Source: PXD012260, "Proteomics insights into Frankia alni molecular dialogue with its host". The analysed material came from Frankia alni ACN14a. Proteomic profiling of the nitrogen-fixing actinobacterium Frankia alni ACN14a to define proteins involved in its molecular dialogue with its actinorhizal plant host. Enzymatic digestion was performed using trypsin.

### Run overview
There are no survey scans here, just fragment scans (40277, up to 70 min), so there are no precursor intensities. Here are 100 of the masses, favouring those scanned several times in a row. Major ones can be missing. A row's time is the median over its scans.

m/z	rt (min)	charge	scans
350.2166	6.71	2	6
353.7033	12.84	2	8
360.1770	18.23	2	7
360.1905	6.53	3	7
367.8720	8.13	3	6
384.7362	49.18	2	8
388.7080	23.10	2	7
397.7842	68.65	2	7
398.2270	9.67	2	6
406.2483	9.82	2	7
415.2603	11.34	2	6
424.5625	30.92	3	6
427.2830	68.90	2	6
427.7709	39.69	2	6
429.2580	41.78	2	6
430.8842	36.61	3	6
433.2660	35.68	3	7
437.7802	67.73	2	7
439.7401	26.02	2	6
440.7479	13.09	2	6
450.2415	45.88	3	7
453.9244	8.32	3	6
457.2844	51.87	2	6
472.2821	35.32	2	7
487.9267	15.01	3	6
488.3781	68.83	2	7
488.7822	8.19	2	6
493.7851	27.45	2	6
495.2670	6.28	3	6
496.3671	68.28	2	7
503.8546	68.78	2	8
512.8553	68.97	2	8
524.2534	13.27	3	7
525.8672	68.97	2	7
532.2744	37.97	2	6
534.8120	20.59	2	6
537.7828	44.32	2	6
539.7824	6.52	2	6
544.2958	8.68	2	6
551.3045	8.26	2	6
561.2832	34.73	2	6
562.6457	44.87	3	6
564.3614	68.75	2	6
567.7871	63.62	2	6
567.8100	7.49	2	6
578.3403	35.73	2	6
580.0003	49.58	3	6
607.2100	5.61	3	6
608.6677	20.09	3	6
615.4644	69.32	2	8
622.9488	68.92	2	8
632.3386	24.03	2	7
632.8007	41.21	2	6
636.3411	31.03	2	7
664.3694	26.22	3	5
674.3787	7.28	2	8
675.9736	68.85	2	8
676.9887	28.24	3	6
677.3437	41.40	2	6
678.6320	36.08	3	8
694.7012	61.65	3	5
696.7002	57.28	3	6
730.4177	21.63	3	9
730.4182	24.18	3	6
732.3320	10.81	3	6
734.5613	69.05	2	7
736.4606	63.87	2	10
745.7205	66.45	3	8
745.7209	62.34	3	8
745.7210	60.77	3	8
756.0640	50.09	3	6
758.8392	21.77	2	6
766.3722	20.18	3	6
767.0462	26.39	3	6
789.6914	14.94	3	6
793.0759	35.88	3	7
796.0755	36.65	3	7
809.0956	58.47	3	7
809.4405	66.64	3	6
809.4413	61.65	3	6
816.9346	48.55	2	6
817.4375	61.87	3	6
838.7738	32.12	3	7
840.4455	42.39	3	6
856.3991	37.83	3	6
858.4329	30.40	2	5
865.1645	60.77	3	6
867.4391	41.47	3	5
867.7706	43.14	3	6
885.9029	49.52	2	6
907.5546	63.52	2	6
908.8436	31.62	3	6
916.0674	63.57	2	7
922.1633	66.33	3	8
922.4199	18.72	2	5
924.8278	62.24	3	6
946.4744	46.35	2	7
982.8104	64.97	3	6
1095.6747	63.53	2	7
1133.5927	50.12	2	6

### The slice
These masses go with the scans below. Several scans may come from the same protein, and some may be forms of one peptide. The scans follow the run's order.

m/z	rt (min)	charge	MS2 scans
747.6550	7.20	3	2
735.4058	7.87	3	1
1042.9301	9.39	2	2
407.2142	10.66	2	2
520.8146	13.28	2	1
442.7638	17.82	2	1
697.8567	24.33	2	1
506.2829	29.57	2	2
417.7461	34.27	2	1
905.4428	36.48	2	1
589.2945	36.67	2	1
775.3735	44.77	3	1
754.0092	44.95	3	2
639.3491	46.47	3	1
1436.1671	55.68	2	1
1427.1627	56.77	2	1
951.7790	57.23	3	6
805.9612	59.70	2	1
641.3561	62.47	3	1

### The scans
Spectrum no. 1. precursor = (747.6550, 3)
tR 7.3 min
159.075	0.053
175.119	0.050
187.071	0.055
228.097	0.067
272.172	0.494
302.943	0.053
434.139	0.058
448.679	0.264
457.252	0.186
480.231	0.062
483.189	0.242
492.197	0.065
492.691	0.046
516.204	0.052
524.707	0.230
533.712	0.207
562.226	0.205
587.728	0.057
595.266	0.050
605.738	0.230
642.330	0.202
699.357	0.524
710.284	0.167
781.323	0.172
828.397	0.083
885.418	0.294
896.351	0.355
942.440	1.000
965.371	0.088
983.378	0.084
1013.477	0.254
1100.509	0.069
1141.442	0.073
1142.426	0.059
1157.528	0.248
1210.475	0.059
Ranked matches:
#1 RHADDDADSTGSAGGEGGQGQPR | secure
Protein: Integral membrane protein (FRAAL5896, Q0RDE8)
Peak identities:
- 159.075: int(TG)
- 175.119: y1
- 187.071: int(AD)
- 272.172: y2
- 448.679: b8 2+
- 457.252: y4
- 480.231: b4
- 483.189: b9-H2O 2+
- 492.197: b9 2+
- 533.712: b10-H2O 2+
- 562.226: b11-H2O 2+
- 605.738: b12-H2O 2+
- 642.330: y6
- 699.357: y7
- 710.284: b6
- 781.323: b7
- 828.397: y8
- 885.418: y9
- 896.351: b8
- 942.440: y10
- 965.371: b9-H2O
- 983.378: b9
- 1013.477: y11
- 1100.509: y12
- 1141.442: b11
- 1157.528: y13
- 1210.475: b12-H2O

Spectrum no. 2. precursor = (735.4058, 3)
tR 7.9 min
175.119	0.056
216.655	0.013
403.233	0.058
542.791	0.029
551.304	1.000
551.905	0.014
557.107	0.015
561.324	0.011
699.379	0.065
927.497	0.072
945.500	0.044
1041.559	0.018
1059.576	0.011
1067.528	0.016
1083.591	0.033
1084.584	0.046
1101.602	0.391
Ranked matches: not identified

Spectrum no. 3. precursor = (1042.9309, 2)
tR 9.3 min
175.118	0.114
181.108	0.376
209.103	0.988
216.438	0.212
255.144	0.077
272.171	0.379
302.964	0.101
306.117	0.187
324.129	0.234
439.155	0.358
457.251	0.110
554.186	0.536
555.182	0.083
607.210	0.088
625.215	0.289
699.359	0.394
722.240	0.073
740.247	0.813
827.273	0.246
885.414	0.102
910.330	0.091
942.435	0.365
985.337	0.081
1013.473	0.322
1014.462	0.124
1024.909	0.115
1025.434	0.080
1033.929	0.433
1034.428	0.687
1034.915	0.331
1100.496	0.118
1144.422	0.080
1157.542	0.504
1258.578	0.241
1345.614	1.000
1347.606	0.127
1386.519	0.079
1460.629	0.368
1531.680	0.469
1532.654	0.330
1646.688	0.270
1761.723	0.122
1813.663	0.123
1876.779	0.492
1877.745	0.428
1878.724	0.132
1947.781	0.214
Against scan 1, this peptide measures about 156.10 Da lighter. Shared peaks include scan 1's y2, y4, y7, y9, y10, y11, y12 and y13. Shifted by that mass: that scan's b4 to 324.129 (b3 here), b6 to 554.186 (b5 here), b7 to 625.215 (b6 here), b8 to 740.247 (b7 here), b9 to 827.273 (b8 here).
Ranked matches:
#1 HADDDADSTGSAGGEGGQGQPR | secure
Protein: Integral membrane protein (FRAAL5896, Q0RDE8)
Peak identities:
- 175.118: y1
- 181.108: a2
- 209.103: b2
- 255.144: y2-NH3
- 272.171: y2
- 306.117: b3-H2O
- 324.129: b3
- 439.155: b4
- 457.251: y4
- 554.186: b5
- 607.210: b6-H2O
- 625.215: b6
- 699.359: y7
- 722.240: b7-H2O
- 740.247: b7
- 827.273: b8
- 885.414: y9
- 910.330: b9-H2O
- 942.435: y10
- 985.337: b10
- 1013.473: y11
- 1033.929: prec-H2O 2+
- 1034.428: prec-NH3 2+
- 1100.496: y12
- 1157.542: y13
- 1258.578: y14
- 1345.614: y15
- 1386.519: b15
- 1460.629: y16
- 1531.680: y17
- 1646.688: y18
- 1761.723: y19
- 1813.663: b20
- 1876.779: y20
- 1947.781: y21

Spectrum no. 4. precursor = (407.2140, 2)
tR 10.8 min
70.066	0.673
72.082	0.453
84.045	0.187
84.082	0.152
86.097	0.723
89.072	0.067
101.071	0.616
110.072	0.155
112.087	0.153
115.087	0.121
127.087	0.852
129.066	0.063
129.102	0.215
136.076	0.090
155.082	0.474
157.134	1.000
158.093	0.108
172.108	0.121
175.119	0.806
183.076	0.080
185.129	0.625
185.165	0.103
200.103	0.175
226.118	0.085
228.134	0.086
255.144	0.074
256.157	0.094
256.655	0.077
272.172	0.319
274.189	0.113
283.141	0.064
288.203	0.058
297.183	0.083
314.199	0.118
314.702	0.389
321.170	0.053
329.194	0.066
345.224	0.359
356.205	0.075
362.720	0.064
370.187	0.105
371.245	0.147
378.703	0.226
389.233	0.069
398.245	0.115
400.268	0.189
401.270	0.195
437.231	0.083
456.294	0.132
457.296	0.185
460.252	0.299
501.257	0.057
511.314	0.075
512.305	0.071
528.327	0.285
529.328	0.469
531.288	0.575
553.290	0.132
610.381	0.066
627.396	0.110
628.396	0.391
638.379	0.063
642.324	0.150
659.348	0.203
Ranked matches:
#1 GPQADAVR | secure
Protein: Cold-shock protein nucleic acid-binding domain (cspD, Q0RT26)
Peak identities:
- 70.066: imm(P)
- 72.082: imm(V)
- 84.045: imm(Q-NH3)
- 101.071: imm(Q)
- 112.087: imm(R-NH3)
- 127.087: a2
- 155.082: b2
- 158.093: y1-NH3
- 175.119: y1
- 255.144: a3
- 274.189: y2
- 283.141: b3
- 321.170: y6-H2O 2+
- 345.224: y3
- 370.187: y7-NH3 2+
- 378.703: y7 2+
- 460.252: y4
- 531.288: y5
- 642.324: y6-NH3
- 659.348: y6

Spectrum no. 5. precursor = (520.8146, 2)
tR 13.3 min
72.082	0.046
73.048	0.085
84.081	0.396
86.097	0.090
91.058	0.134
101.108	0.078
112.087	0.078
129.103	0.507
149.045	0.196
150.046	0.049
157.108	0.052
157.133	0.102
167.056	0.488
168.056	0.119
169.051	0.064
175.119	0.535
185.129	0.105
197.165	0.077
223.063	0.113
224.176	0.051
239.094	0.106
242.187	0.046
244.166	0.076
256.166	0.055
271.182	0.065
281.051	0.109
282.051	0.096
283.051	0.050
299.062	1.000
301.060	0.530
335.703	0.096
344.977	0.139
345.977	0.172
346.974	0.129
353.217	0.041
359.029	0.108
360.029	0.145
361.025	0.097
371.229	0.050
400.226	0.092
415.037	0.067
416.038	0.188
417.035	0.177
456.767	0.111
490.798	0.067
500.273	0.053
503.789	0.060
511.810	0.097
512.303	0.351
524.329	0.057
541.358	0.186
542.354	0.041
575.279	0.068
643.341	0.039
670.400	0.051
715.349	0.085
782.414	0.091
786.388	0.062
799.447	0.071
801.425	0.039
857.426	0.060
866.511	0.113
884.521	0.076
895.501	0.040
Ranked matches:
#1 KLEEPLRR | secure
Protein: Integral membrane protein (FRAAL5896, Q0RDE8)
Peak identities:
- 84.081: imm(K-NH3)
- 86.097: imm(L/I)
- 101.108: a1
- 112.087: imm(R-NH3)
- 157.108: y1-H2O
- 175.119: y1
- 224.176: b2-H2O
- 242.187: b2
- 271.182: y4 2+
- 335.703: y5 2+
- 353.217: b3-H2O
- 371.229: b3
- 400.226: y6 2+
- 456.767: y7 2+
- 500.273: b4
- 511.810: prec-H2O 2+
- 512.303: prec-NH3 2+
- 524.329: y4-NH3
- 541.358: y4
- 670.400: y5
- 782.414: y6-NH3
- 799.447: y6
- 866.511: b7
- 895.501: y7-NH3

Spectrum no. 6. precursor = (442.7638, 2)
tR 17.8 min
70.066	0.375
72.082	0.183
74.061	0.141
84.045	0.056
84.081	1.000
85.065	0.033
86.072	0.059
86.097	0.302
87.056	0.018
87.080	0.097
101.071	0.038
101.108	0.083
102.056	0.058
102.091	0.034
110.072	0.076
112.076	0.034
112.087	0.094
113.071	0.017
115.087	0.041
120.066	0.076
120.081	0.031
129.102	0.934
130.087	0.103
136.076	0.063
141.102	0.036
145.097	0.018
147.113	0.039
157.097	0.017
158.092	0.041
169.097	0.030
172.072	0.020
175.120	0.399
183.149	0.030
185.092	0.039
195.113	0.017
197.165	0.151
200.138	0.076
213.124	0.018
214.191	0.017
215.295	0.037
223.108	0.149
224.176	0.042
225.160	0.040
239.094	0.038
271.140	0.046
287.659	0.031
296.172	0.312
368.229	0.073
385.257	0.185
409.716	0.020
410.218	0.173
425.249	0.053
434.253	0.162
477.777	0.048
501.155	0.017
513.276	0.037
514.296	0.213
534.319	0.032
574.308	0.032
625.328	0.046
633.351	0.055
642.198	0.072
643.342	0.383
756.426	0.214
Relative to scan 5, the neutral mass is about 156.10 Da lighter. Shared peaks include scan 5's y1. Shifted by that mass: scan 5's y4 to 385.257 (y3 here), y5 to 514.296 (y4 here), y6 to 643.342 (y5 here).
Ranked matches:
#1 KLEEPLR | secure
Protein: Integral membrane protein (FRAAL5896, Q0RDE8)
Peak identities:
- 70.066: imm(P)
- 84.045: imm(E-H2O)
- 84.081: imm(K-NH3)
- 86.097: imm(L/I)
- 101.108: a1
- 102.056: imm(E)
- 112.087: imm(R-NH3)
- 158.092: y1-NH3
- 175.120: y1
- 214.191: a2
- 224.176: b2-H2O
- 225.160: b2-NH3
- 368.229: y3-NH3
- 385.257: y3
- 434.253: prec-NH3 2+
- 514.296: y4
- 625.328: y5-H2O
- 643.342: y5
- 756.426: y6

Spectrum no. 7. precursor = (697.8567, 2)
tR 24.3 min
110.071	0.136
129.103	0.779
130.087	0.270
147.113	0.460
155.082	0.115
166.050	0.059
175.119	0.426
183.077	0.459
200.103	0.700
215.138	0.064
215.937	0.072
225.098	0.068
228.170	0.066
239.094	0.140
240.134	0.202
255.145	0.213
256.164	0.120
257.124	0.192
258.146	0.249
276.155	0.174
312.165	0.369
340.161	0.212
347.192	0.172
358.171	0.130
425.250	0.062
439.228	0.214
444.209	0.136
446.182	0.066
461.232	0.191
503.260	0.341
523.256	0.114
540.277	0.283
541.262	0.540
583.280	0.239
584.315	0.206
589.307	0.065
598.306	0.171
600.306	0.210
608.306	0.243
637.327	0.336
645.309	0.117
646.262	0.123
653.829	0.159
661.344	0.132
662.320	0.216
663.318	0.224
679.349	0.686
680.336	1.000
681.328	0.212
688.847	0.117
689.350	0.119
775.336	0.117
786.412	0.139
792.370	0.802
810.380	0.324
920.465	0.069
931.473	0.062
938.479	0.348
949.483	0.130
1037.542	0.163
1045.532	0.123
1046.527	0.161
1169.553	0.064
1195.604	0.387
Ranked matches:
#1 AQGTVKWFNSEK | secure
Protein: Cold-shock protein nucleic acid-binding domain (cspD, Q0RT26)
Peak identities:
- 129.103: y1-H2O
- 130.087: y1-NH3
- 147.113: y1
- 183.077: b2-NH3
- 200.103: b2
- 257.124: b3
- 258.146: y2-H2O
- 276.155: y2
- 340.161: b4-H2O
- 358.171: b4
- 439.228: b5-H2O
- 461.232: y7-NH3 2+
- 589.307: y10-H2O 2+
- 598.306: y10 2+
- 653.829: y11-NH3 2+
- 688.847: prec-H2O 2+
- 689.350: prec-NH3 2+
- 792.370: y6-H2O
- 810.380: y6
- 920.465: y7-H2O
- 938.479: y7
- 1037.542: y8
- 1195.604: y10

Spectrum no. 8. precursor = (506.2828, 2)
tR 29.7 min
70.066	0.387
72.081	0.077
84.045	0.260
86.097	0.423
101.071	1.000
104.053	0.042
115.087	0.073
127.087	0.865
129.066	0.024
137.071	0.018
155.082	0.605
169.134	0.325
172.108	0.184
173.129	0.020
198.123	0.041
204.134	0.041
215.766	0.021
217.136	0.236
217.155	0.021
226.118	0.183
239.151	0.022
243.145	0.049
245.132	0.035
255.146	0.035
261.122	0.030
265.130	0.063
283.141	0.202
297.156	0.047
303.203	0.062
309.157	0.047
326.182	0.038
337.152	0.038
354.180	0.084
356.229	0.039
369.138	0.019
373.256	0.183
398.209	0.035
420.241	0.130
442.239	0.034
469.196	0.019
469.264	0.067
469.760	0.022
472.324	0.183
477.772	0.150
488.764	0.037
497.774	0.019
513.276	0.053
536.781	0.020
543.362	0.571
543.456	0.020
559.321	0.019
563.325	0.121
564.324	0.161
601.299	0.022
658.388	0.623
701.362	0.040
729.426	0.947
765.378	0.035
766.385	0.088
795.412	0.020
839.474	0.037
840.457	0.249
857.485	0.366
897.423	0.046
Compared with scan 4, this peptide measures about 198.14 Da heavier. Shared peaks include scan 4's b2 and b3. Shifted by that mass: scan 4's y1 to 373.256 (y3 here), y2 to 472.324 (y4 here), y3 to 543.362 (y5 here), y4 to 658.388 (y6 here), y5 to 729.426 (y7 here).
Ranked matches:
#1 GPQADAVRVV | secure
Protein: Cold-shock protein nucleic acid-binding domain (cspD, Q0RT26)
Peak identities:
- 70.066: imm(P)
- 72.081: imm(V)
- 84.045: imm(Q-NH3)
- 101.071: imm(Q)
- 127.087: a2
- 137.071: b2-H2O
- 155.082: b2
- 198.123: int(PQ-CO)
- 217.155: y2
- 226.118: int(PQ)
- 255.146: a3
- 265.130: b3-H2O
- 283.141: b3
- 297.156: int(PQA)
- 326.182: a4
- 337.152: b4-NH3
- 354.180: b4
- 356.229: y3-NH3
- 373.256: y3
- 398.209: b8 2+
- 420.241: y8-H2O 2+
- 442.239: int(DAVR)
- 472.324: y4
- 477.772: y9 2+
- 497.774: prec-NH3 2+
- 543.362: y5
- 658.388: y6
- 729.426: y7
- 795.412: b8
- 839.474: y8-H2O
- 840.457: y8-NH3
- 857.485: y8

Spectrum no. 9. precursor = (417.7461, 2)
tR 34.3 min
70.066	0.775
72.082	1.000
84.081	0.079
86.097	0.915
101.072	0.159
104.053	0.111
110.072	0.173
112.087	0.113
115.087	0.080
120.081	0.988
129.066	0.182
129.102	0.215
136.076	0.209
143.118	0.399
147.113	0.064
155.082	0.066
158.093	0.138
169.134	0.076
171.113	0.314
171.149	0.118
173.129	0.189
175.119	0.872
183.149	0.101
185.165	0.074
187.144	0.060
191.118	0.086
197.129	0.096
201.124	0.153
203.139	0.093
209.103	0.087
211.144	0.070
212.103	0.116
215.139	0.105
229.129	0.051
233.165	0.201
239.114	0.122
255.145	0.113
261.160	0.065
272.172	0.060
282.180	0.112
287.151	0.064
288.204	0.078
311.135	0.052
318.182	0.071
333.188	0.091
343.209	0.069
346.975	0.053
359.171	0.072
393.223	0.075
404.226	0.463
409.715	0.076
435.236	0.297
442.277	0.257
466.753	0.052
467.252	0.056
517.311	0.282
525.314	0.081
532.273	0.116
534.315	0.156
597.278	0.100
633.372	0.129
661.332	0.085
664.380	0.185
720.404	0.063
Ranked matches:
#1 VAFLASAR | secure
Protein: Enoyl-CoA hydratase/isomerase family protein (FRAAL4771, Q0RGH5)
Peak identities:
- 72.082: imm(V)
- 86.097: imm(L/I)
- 112.087: imm(R-NH3)
- 120.081: imm(F)
- 143.118: a2
- 158.093: y1-NH3
- 171.113: b2
- 175.119: y1
- 229.129: y2-NH3
- 233.165: int(FL-CO)
- 261.160: int(FL)
- 318.182: b3
- 333.188: y3
- 404.226: y4
- 517.311: y5
- 664.380: y6

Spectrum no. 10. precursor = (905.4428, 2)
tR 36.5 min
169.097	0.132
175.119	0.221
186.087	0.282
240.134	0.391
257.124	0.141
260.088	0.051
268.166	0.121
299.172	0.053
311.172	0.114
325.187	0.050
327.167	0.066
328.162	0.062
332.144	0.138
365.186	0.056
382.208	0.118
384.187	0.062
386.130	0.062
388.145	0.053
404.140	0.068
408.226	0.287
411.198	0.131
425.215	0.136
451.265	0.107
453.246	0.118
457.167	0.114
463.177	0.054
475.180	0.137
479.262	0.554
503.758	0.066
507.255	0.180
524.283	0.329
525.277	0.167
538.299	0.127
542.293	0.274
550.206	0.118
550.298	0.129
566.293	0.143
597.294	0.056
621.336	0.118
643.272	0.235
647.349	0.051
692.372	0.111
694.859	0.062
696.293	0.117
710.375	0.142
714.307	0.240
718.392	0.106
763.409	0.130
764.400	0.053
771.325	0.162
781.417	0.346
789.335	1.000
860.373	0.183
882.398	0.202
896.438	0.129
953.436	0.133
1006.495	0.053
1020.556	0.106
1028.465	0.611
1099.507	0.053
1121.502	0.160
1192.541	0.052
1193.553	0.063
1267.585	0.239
Ranked matches:
#1 GQLTAAPAAPAAPAASGSGDAG picked at isotope +1 | probable
Protein: Enoyl-CoA hydratase/isomerase family protein (FRAAL4771, Q0RGH5)
Peak identities:
- 169.097: int(AP)
- 186.087: b2
- 240.134: int(AAP)
- 260.088: int(SGD)
- 299.172: b3
- 311.172: int(AAPA)
- 327.167: int(PAAS)
- 382.208: b4-H2O
- 384.187: int(PAASG)
- 388.145: y5-H2O
- 408.226: int(PAAPA)
- 453.246: b5-H2O
- 463.177: y6
- 479.262: int(PAAPAA)
- 524.283: b6-H2O
- 542.293: b6
- 550.206: y7
- 621.336: b7-H2O
- 692.372: b8-H2O
- 710.375: b8
- 763.409: b9-H2O
- 764.400: b9-NH3
- 771.325: y10-H2O
- 781.417: b9
- 789.335: y10
- 860.373: y11
- 896.438: prec-NH3 2+
- 1020.556: b12
- 1028.465: y13
- 1099.507: y14
- 1267.585: y16

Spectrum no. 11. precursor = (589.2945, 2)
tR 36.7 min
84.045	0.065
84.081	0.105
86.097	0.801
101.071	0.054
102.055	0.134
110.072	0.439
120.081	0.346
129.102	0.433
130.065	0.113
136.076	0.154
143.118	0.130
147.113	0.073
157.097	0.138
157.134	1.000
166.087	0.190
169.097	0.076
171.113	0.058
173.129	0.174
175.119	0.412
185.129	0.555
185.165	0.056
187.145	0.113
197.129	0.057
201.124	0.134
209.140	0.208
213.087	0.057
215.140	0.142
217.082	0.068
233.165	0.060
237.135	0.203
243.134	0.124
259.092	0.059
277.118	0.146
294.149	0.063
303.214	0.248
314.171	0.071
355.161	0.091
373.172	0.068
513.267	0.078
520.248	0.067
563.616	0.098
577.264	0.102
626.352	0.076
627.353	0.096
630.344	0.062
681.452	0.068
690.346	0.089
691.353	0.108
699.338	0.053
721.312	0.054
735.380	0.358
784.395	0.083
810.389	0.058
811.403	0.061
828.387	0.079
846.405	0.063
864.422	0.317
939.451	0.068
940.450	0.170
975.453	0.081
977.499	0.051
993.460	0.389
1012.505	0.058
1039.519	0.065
Ranked matches:
#1 ALEEGQRVEF | secure
Protein: Cold-shock protein nucleic acid-binding domain (cspD, Q0RT26)
Peak identities:
- 84.045: imm(E-H2O)
- 86.097: imm(L/I)
- 101.071: imm(Q)
- 102.055: imm(E)
- 120.081: imm(F)
- 157.134: a2
- 166.087: y1
- 185.129: b2
- 215.140: int(LE-CO)
- 243.134: int(LE)
- 259.092: int(EE)
- 277.118: y2-H2O
- 314.171: b3
- 735.380: y6
- 784.395: b7
- 846.405: y7-H2O
- 864.422: y7
- 975.453: y8-H2O
- 993.460: y8
- 1012.505: b9

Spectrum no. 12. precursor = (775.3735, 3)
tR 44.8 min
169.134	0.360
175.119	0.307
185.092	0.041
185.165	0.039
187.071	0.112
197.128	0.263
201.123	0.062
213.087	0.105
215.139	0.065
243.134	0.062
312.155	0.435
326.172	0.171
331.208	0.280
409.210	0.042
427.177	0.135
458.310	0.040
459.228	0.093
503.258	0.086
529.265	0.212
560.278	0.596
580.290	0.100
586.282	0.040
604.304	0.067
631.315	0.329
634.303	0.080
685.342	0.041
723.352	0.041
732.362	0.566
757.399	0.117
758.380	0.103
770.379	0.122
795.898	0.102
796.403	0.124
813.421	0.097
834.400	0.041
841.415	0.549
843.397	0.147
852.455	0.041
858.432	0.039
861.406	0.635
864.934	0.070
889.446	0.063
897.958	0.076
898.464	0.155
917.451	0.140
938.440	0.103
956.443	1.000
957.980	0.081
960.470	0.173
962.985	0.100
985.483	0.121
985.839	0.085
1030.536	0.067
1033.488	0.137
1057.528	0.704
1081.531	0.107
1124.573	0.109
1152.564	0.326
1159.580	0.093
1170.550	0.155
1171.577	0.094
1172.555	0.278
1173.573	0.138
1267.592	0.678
Ranked matches:
#1 DAGGDRLGVDPVDPVETAGGDVGR | secure
Protein: Peptidoglycan bound protein (FRAAL2018, Q0RP66)
Peak identities:
- 169.134: int(PV-CO)
- 175.119: y1
- 185.092: int(DP-CO)
- 187.071: b2
- 197.128: int(PV)
- 213.087: int(DP)
- 312.155: int(VDP)
- 326.172: int(PVE)
- 331.208: y3
- 409.210: int(PVDP)
- 503.258: y5
- 529.265: y11 2+
- 560.278: y6
- 631.315: y7
- 634.303: b13 2+
- 723.352: b15-H2O 2+
- 732.362: y8
- 813.421: a9
- 841.415: b9
- 843.397: y9-H2O
- 861.406: y9
- 938.440: b10-H2O
- 956.443: b10
- 960.470: y10
- 1057.528: y11
- 1124.573: a12
- 1152.564: b12
- 1172.555: y12
- 1267.592: b13

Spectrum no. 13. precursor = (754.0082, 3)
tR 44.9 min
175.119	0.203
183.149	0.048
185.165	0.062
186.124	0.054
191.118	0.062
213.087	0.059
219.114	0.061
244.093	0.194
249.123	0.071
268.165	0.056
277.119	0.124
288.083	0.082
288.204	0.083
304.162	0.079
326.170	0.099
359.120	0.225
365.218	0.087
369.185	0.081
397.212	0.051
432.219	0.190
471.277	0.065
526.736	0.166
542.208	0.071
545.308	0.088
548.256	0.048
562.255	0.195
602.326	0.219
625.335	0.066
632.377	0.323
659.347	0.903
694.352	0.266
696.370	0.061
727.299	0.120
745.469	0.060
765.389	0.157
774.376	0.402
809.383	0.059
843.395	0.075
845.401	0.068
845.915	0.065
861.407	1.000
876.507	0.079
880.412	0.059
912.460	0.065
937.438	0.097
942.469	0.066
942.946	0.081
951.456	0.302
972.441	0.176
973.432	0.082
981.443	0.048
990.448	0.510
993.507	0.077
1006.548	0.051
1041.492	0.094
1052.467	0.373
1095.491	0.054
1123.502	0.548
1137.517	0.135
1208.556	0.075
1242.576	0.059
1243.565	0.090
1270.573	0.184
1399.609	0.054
Ranked matches:
#1 AGDDPDRPLDAFESDGGLQER | secure
Protein: Thymidylate kinase (tmk, Q0RSW2)
Peak identities:
- 175.119: y1
- 191.118: int(AF-CO)
- 213.087: int(DP)
- 219.114: int(AF)
- 244.093: b3
- 249.123: int(FE-CO)
- 277.119: int(FE)
- 288.083: int(GDD)
- 304.162: y2
- 326.170: int(PLD)
- 359.120: b4
- 369.185: int(PDR)
- 432.219: y3
- 526.736: b10 2+
- 545.308: y4
- 562.255: b11 2+
- 602.326: y5
- 659.347: y6
- 694.352: int(PDRPLD)
- 727.299: b7
- 774.376: y7
- 843.395: y8-H2O
- 861.407: y8
- 937.438: b9
- 942.946: y17-NH3 2+
- 951.456: y17 2+
- 972.441: y9-H2O
- 990.448: y9
- 1052.467: b10
- 1123.502: b11
- 1137.517: y10
- 1208.556: y11
- 1242.576: a12
- 1270.573: b12
- 1399.609: b13
Likely co-fragmented peptide: GGGKPDIAQGGGGNSEMIPAVFAK [z=3] - y3 365.218, b7 625.335, y6 632.377, b8 696.370, y8 876.507

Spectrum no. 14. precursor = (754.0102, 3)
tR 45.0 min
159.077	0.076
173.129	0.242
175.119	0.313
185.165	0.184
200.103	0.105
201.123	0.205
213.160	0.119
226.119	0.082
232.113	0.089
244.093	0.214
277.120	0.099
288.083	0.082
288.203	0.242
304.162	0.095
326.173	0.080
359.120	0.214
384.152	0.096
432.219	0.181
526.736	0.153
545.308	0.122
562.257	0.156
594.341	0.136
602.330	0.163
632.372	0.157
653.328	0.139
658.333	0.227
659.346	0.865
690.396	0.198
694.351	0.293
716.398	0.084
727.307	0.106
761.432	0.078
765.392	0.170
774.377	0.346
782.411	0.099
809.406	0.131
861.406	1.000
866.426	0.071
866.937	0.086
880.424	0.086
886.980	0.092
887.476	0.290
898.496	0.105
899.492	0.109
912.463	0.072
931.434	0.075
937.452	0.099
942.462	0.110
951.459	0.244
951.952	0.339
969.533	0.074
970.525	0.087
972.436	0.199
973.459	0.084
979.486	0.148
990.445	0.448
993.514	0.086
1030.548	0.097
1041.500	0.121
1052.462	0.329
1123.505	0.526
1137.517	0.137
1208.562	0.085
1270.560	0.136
Same precursor as scan 13 and at about the same time. Recurring here: scan 13's y5, y6, y7, y8, y9, y10, y11 and y17 2+.
Ranked matches:
#1 AGDDPDRPLDAFESDGGLQER | secure
Protein: Thymidylate kinase (tmk, Q0RSW2)
Peak identities:
- 175.119: y1
- 244.093: b3
- 277.120: int(FE)
- 288.083: int(GDD)
- 304.162: y2
- 326.173: int(PLD)
- 359.120: b4
- 432.219: y3
- 526.736: b10 2+
- 545.308: y4
- 562.257: b11 2+
- 602.330: y5
- 659.346: y6
- 694.351: int(PDRPLD)
- 727.307: b7
- 774.377: y7
- 861.406: y8
- 937.452: b9
- 942.462: y17-H2O 2+
- 951.459: y17 2+
- 951.952: y17 2+ isotope
- 972.436: y9-H2O
- 990.445: y9
- 1052.462: b10
- 1123.505: b11
- 1137.517: y10
- 1208.562: y11
- 1270.560: b12

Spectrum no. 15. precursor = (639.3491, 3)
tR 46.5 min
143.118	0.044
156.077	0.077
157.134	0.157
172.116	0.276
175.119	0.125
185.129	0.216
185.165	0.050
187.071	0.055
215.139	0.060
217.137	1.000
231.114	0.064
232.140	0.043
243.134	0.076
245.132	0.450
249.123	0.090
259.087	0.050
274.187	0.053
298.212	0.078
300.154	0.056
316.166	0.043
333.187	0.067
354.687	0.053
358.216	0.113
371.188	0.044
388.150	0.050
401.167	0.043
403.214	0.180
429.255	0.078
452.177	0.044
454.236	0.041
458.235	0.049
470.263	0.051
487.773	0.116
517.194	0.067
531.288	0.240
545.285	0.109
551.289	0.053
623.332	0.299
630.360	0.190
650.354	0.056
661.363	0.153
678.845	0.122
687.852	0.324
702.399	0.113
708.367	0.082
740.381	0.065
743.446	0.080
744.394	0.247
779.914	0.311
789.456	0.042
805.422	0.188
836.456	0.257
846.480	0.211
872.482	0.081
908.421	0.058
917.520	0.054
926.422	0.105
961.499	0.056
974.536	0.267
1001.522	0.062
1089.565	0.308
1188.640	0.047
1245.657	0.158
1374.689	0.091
Ranked matches:
#1 MIIAIEGVDGAGKNTLTGR | secure
Protein: Thymidylate kinase (tmk, Q0RSW2)
Peak identities:
- 157.134: int(IA-CO)
- 175.119: y1
- 185.129: int(IA)
- 187.071: int(EG)
- 215.139: int(TL)
- 217.137: a2
- 232.140: y2
- 243.134: int(IE)
- 245.132: b2
- 298.212: int(IIA)
- 300.154: int(IEG)
- 333.187: y3
- 358.216: b3
- 401.167: int(EGVD)
- 429.255: b4
- 487.773: y10 2+
- 545.285: y11 2+
- 623.332: y13 2+
- 661.363: y6
- 678.845: y14-H2O 2+
- 687.852: y14 2+
- 744.394: y15 2+
- 779.914: y16 2+
- 789.456: y7
- 836.456: y17 2+
- 846.480: y8
- 917.520: y9
- 974.536: y10
- 1089.565: y11
- 1188.640: y12
- 1245.657: y13
- 1374.689: y14

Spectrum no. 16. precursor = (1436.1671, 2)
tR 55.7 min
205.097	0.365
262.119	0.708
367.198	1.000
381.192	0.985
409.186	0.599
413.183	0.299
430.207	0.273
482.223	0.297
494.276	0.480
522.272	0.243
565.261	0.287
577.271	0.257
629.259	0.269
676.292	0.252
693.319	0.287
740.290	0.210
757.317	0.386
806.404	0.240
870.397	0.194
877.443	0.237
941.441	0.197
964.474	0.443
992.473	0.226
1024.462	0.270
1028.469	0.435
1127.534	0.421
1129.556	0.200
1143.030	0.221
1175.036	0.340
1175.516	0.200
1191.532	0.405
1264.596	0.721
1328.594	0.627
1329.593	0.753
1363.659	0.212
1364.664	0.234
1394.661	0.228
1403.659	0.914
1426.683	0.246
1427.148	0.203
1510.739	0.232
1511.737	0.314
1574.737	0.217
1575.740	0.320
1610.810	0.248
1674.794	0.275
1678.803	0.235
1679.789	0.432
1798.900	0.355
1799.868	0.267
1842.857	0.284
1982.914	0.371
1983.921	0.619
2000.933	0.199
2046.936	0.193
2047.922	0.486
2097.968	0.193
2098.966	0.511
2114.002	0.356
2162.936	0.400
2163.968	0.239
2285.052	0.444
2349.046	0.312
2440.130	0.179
Ranked matches:
#1 GFGFISVDGGGSDVFVHYSAIQM[+15.9949]DGYK picked at isotope +2 | secure
Protein: Cold-shock protein nucleic acid-binding domain (cspD, Q0RT26)
Peak identities:
- 205.097: b2
- 262.119: b3
- 367.198: y3
- 381.192: a4
- 409.186: b4
- 482.223: y4
- 494.276: a5
- 522.272: b5
- 565.261: y5-CH4SO
- 629.259: y5
- 693.319: y6-CH4SO
- 740.290: y6-NH3
- 757.317: y6
- 806.404: y7-CH4SO
- 870.397: y7
- 877.443: y8-CH4SO
- 941.441: y8
- 964.474: y9-CH4SO
- 1028.469: y9
- 1127.534: y10-CH4SO
- 1191.532: y10
- 1264.596: y11-CH4SO
- 1328.594: y11
- 1329.593: y11 isotope
- 1363.659: y12-CH4SO
- 1364.664: y12-CH4SO isotope
- 1510.739: y13-CH4SO
- 1511.737: y13-CH4SO isotope
- 1574.737: y13
- 1575.740: y13 isotope
- 1982.914: y19-CH4SO
- 1983.921: y19-CH4SO isotope
- 2046.936: y19
- 2047.922: y19 isotope

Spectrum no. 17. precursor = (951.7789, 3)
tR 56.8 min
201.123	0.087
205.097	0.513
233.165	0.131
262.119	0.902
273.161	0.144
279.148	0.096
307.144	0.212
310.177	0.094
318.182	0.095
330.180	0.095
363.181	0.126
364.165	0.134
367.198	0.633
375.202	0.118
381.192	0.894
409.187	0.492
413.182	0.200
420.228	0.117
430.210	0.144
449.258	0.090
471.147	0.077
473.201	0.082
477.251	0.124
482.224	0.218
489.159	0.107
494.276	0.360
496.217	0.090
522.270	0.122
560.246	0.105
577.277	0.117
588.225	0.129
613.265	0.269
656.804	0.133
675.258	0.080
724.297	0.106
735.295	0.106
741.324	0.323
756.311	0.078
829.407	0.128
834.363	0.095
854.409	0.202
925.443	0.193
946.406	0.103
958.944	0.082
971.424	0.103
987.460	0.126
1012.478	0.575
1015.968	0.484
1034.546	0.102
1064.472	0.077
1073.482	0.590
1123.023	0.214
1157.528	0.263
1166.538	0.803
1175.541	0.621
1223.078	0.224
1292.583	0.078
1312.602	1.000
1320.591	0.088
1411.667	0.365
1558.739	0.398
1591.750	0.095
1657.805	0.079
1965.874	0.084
Ranked matches:
#1 GFGFISVDGGGSDVFVHYSAIQMDGYK | secure
Protein: Cold-shock protein nucleic acid-binding domain (cspD, Q0RT26)
Peak identities:
- 201.123: int(IS)
- 205.097: b2
- 262.119: b3
- 310.177: y2
- 318.182: int(GFI)
- 367.198: y3
- 381.192: a4
- 409.187: b4
- 482.224: y4
- 494.276: a5
- 522.270: b5
- 613.265: y5
- 656.804: y11 2+
- 724.297: y6-NH3
- 741.324: y6
- 829.407: y14 2+
- 854.409: y7
- 925.443: y8
- 958.944: y17 2+
- 987.460: y18 2+
- 1012.478: y9
- 1015.968: y19 2+
- 1064.472: y20-H2O 2+
- 1073.482: y20 2+
- 1123.023: y21 2+
- 1157.528: y10-H2O
- 1166.538: y22 2+
- 1175.541: y10
- 1223.078: y23 2+
- 1312.602: y11
- 1411.667: y12
- 1558.739: y13
- 1657.805: y14

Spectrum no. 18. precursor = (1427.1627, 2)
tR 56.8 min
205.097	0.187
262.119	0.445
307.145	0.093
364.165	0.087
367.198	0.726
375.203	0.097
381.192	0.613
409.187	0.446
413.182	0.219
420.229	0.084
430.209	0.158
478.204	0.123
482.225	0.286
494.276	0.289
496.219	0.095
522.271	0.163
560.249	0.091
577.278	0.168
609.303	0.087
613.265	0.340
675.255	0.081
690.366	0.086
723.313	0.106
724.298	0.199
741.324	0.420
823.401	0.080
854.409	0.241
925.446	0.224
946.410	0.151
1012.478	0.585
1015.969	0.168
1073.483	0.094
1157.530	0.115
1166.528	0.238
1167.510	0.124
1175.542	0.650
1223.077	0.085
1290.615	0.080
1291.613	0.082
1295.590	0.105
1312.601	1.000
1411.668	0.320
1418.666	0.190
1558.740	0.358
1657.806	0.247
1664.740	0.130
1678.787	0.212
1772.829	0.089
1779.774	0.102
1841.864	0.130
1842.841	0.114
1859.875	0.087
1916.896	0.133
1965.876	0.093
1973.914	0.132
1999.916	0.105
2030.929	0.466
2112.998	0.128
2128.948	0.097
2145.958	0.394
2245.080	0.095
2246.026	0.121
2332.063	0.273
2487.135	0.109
Same neutral mass as scan 17, at another charge and at about the same time. Recurring here: that scan's y11, y12, y13, y14, y19 2+, y20 2+, y22 2+ and y23 2+.
Ranked matches:
#1 GFGFISVDGGGSDVFVHYSAIQMDGYK | secure
Protein: Cold-shock protein nucleic acid-binding domain (cspD, Q0RT26)
Peak identities:
- 205.097: b2
- 262.119: b3
- 367.198: y3
- 381.192: a4
- 409.187: b4
- 482.225: y4
- 494.276: a5
- 522.271: b5
- 609.303: b6
- 613.265: y5
- 690.366: b7-H2O
- 723.313: y6-H2O
- 724.298: y6-NH3
- 741.324: y6
- 823.401: b8
- 854.409: y7
- 925.446: y8
- 1012.478: y9
- 1015.969: y19 2+
- 1073.483: y20 2+
- 1157.530: y10-H2O
- 1166.528: y22 2+
- 1175.542: y10
- 1223.077: y23 2+
- 1295.590: b14
- 1312.601: y11
- 1411.668: y12
- 1558.740: y13
- 1657.806: y14
- 1678.787: b17
- 1772.829: y15
- 1841.864: b18
- 1842.841: y16-NH3
- 1859.875: y16
- 1916.896: y17
- 1973.914: y18
- 1999.916: b20
- 2030.929: y19
- 2112.998: b21
- 2128.948: y20-NH3
- 2145.958: y20
- 2332.063: y22
- 2487.135: b24

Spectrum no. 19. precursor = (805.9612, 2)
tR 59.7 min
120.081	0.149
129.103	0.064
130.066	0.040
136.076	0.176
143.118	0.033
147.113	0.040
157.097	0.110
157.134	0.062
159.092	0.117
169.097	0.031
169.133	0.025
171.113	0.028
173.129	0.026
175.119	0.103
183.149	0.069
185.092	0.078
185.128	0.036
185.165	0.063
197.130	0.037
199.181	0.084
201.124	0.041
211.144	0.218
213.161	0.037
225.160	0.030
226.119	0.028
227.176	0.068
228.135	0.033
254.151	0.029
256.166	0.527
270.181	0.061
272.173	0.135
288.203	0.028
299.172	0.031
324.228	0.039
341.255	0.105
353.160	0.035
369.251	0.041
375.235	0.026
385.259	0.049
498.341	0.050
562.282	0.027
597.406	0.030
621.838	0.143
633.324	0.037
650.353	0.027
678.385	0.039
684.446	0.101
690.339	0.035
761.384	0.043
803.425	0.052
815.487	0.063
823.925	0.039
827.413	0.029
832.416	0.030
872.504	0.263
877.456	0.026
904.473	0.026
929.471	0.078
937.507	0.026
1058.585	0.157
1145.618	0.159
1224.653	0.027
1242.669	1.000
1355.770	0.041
Ranked matches:
#1 VGVLPSWGMSVLLPR | secure
Protein: Enoyl-CoA hydratase/isomerase family protein (FRAAL4771, Q0RGH5)
Peak identities:
- 129.103: a2
- 157.097: b2
- 159.092: imm(W)
- 175.119: y1
- 183.149: int(LP-CO)
- 185.092: int(PS)
- 185.165: int(VL-CO)
- 199.181: int(LL-CO)
- 211.144: int(LP)
- 213.161: int(VL)
- 227.176: int(LL)
- 256.166: b3
- 270.181: int(GVL)
- 272.173: y2
- 324.228: int(LLP)
- 341.255: a4
- 369.251: b4
- 385.259: y3
- 498.341: y4
- 597.406: y5
- 621.838: y11 2+
- 678.385: y12 2+
- 684.446: y6
- 815.487: y7
- 872.504: y8
- 1058.585: y9
- 1145.618: y10
- 1224.653: y11-H2O
- 1242.669: y11

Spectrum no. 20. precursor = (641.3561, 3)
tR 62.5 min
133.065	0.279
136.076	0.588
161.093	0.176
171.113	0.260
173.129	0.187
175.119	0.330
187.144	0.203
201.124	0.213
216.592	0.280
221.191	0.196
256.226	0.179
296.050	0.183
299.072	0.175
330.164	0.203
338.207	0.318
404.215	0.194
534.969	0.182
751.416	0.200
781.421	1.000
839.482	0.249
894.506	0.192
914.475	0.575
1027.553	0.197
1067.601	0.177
Ranked matches: unknown

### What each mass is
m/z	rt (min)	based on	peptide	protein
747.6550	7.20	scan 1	RHADDDADSTGSAGGEGGQGQPR	Integral membrane protein (Q0RDE8)
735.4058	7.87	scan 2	unlabelled	-
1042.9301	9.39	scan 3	HADDDADSTGSAGGEGGQGQPR	Integral membrane protein (Q0RDE8)
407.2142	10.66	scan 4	GPQADAVR	cspD
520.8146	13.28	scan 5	KLEEPLRR	Integral membrane protein (Q0RDE8)
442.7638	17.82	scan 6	KLEEPLR	Integral membrane protein (Q0RDE8)
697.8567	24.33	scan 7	AQGTVKWFNSEK	cspD
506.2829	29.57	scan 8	GPQADAVRVV	cspD
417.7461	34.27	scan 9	VAFLASAR	Enoyl-CoA hydratase/isomerase family protein (Q0RGH5)
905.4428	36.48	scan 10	GQLTAAPAAPAAPAASGSGDAG picked at isotope +1	Enoyl-CoA hydratase/isomerase family protein (Q0RGH5)
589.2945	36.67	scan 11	ALEEGQRVEF	cspD
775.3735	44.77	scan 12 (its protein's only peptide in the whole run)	DAGGDRLGVDPVDPVETAGGDVGR	Peptidoglycan bound protein (Q0RP66) (rests on one peptide)
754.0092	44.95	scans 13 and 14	AGDDPDRPLDAFESDGGLQER	tmk
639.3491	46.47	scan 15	MIIAIEGVDGAGKNTLTGR	tmk
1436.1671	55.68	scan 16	GFGFISVDGGGSDVFVHYSAIQM[+15.9949]DGYK picked at isotope +2	cspD
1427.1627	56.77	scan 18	GFGFISVDGGGSDVFVHYSAIQMDGYK	cspD
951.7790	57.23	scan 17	GFGFISVDGGGSDVFVHYSAIQMDGYK	cspD
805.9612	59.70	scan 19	VGVLPSWGMSVLLPR	Enoyl-CoA hydratase/isomerase family protein (Q0RGH5)
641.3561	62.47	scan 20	unlabelled	-

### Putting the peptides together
- Scans 1, 3, 5 and 6: 4 peptides of Integral membrane protein (FRAAL5896, Q0RDE8). These scans cover residues 126-133 and 342-364 of its 371 residues.
- Scans 4, 7, 8, 11, 16, 17 and 18: 5 peptides of Cold-shock protein nucleic acid-binding domain (cspD, Q0RT26). These scans cover residues 2-50 and 58-67 of its 67 residues.
- Scans 9, 10 and 19: 3 peptides of Enoyl-CoA hydratase/isomerase family protein (FRAAL4771, Q0RGH5). These scans cover residues 144-158, 215-222 and 266-287 of its 287 residues.
- Scans 13, 14 and 15: 2 peptides of Thymidylate kinase (tmk, Q0RSW2). These scans cover residues 1-19 and 156-176 of its 214 residues.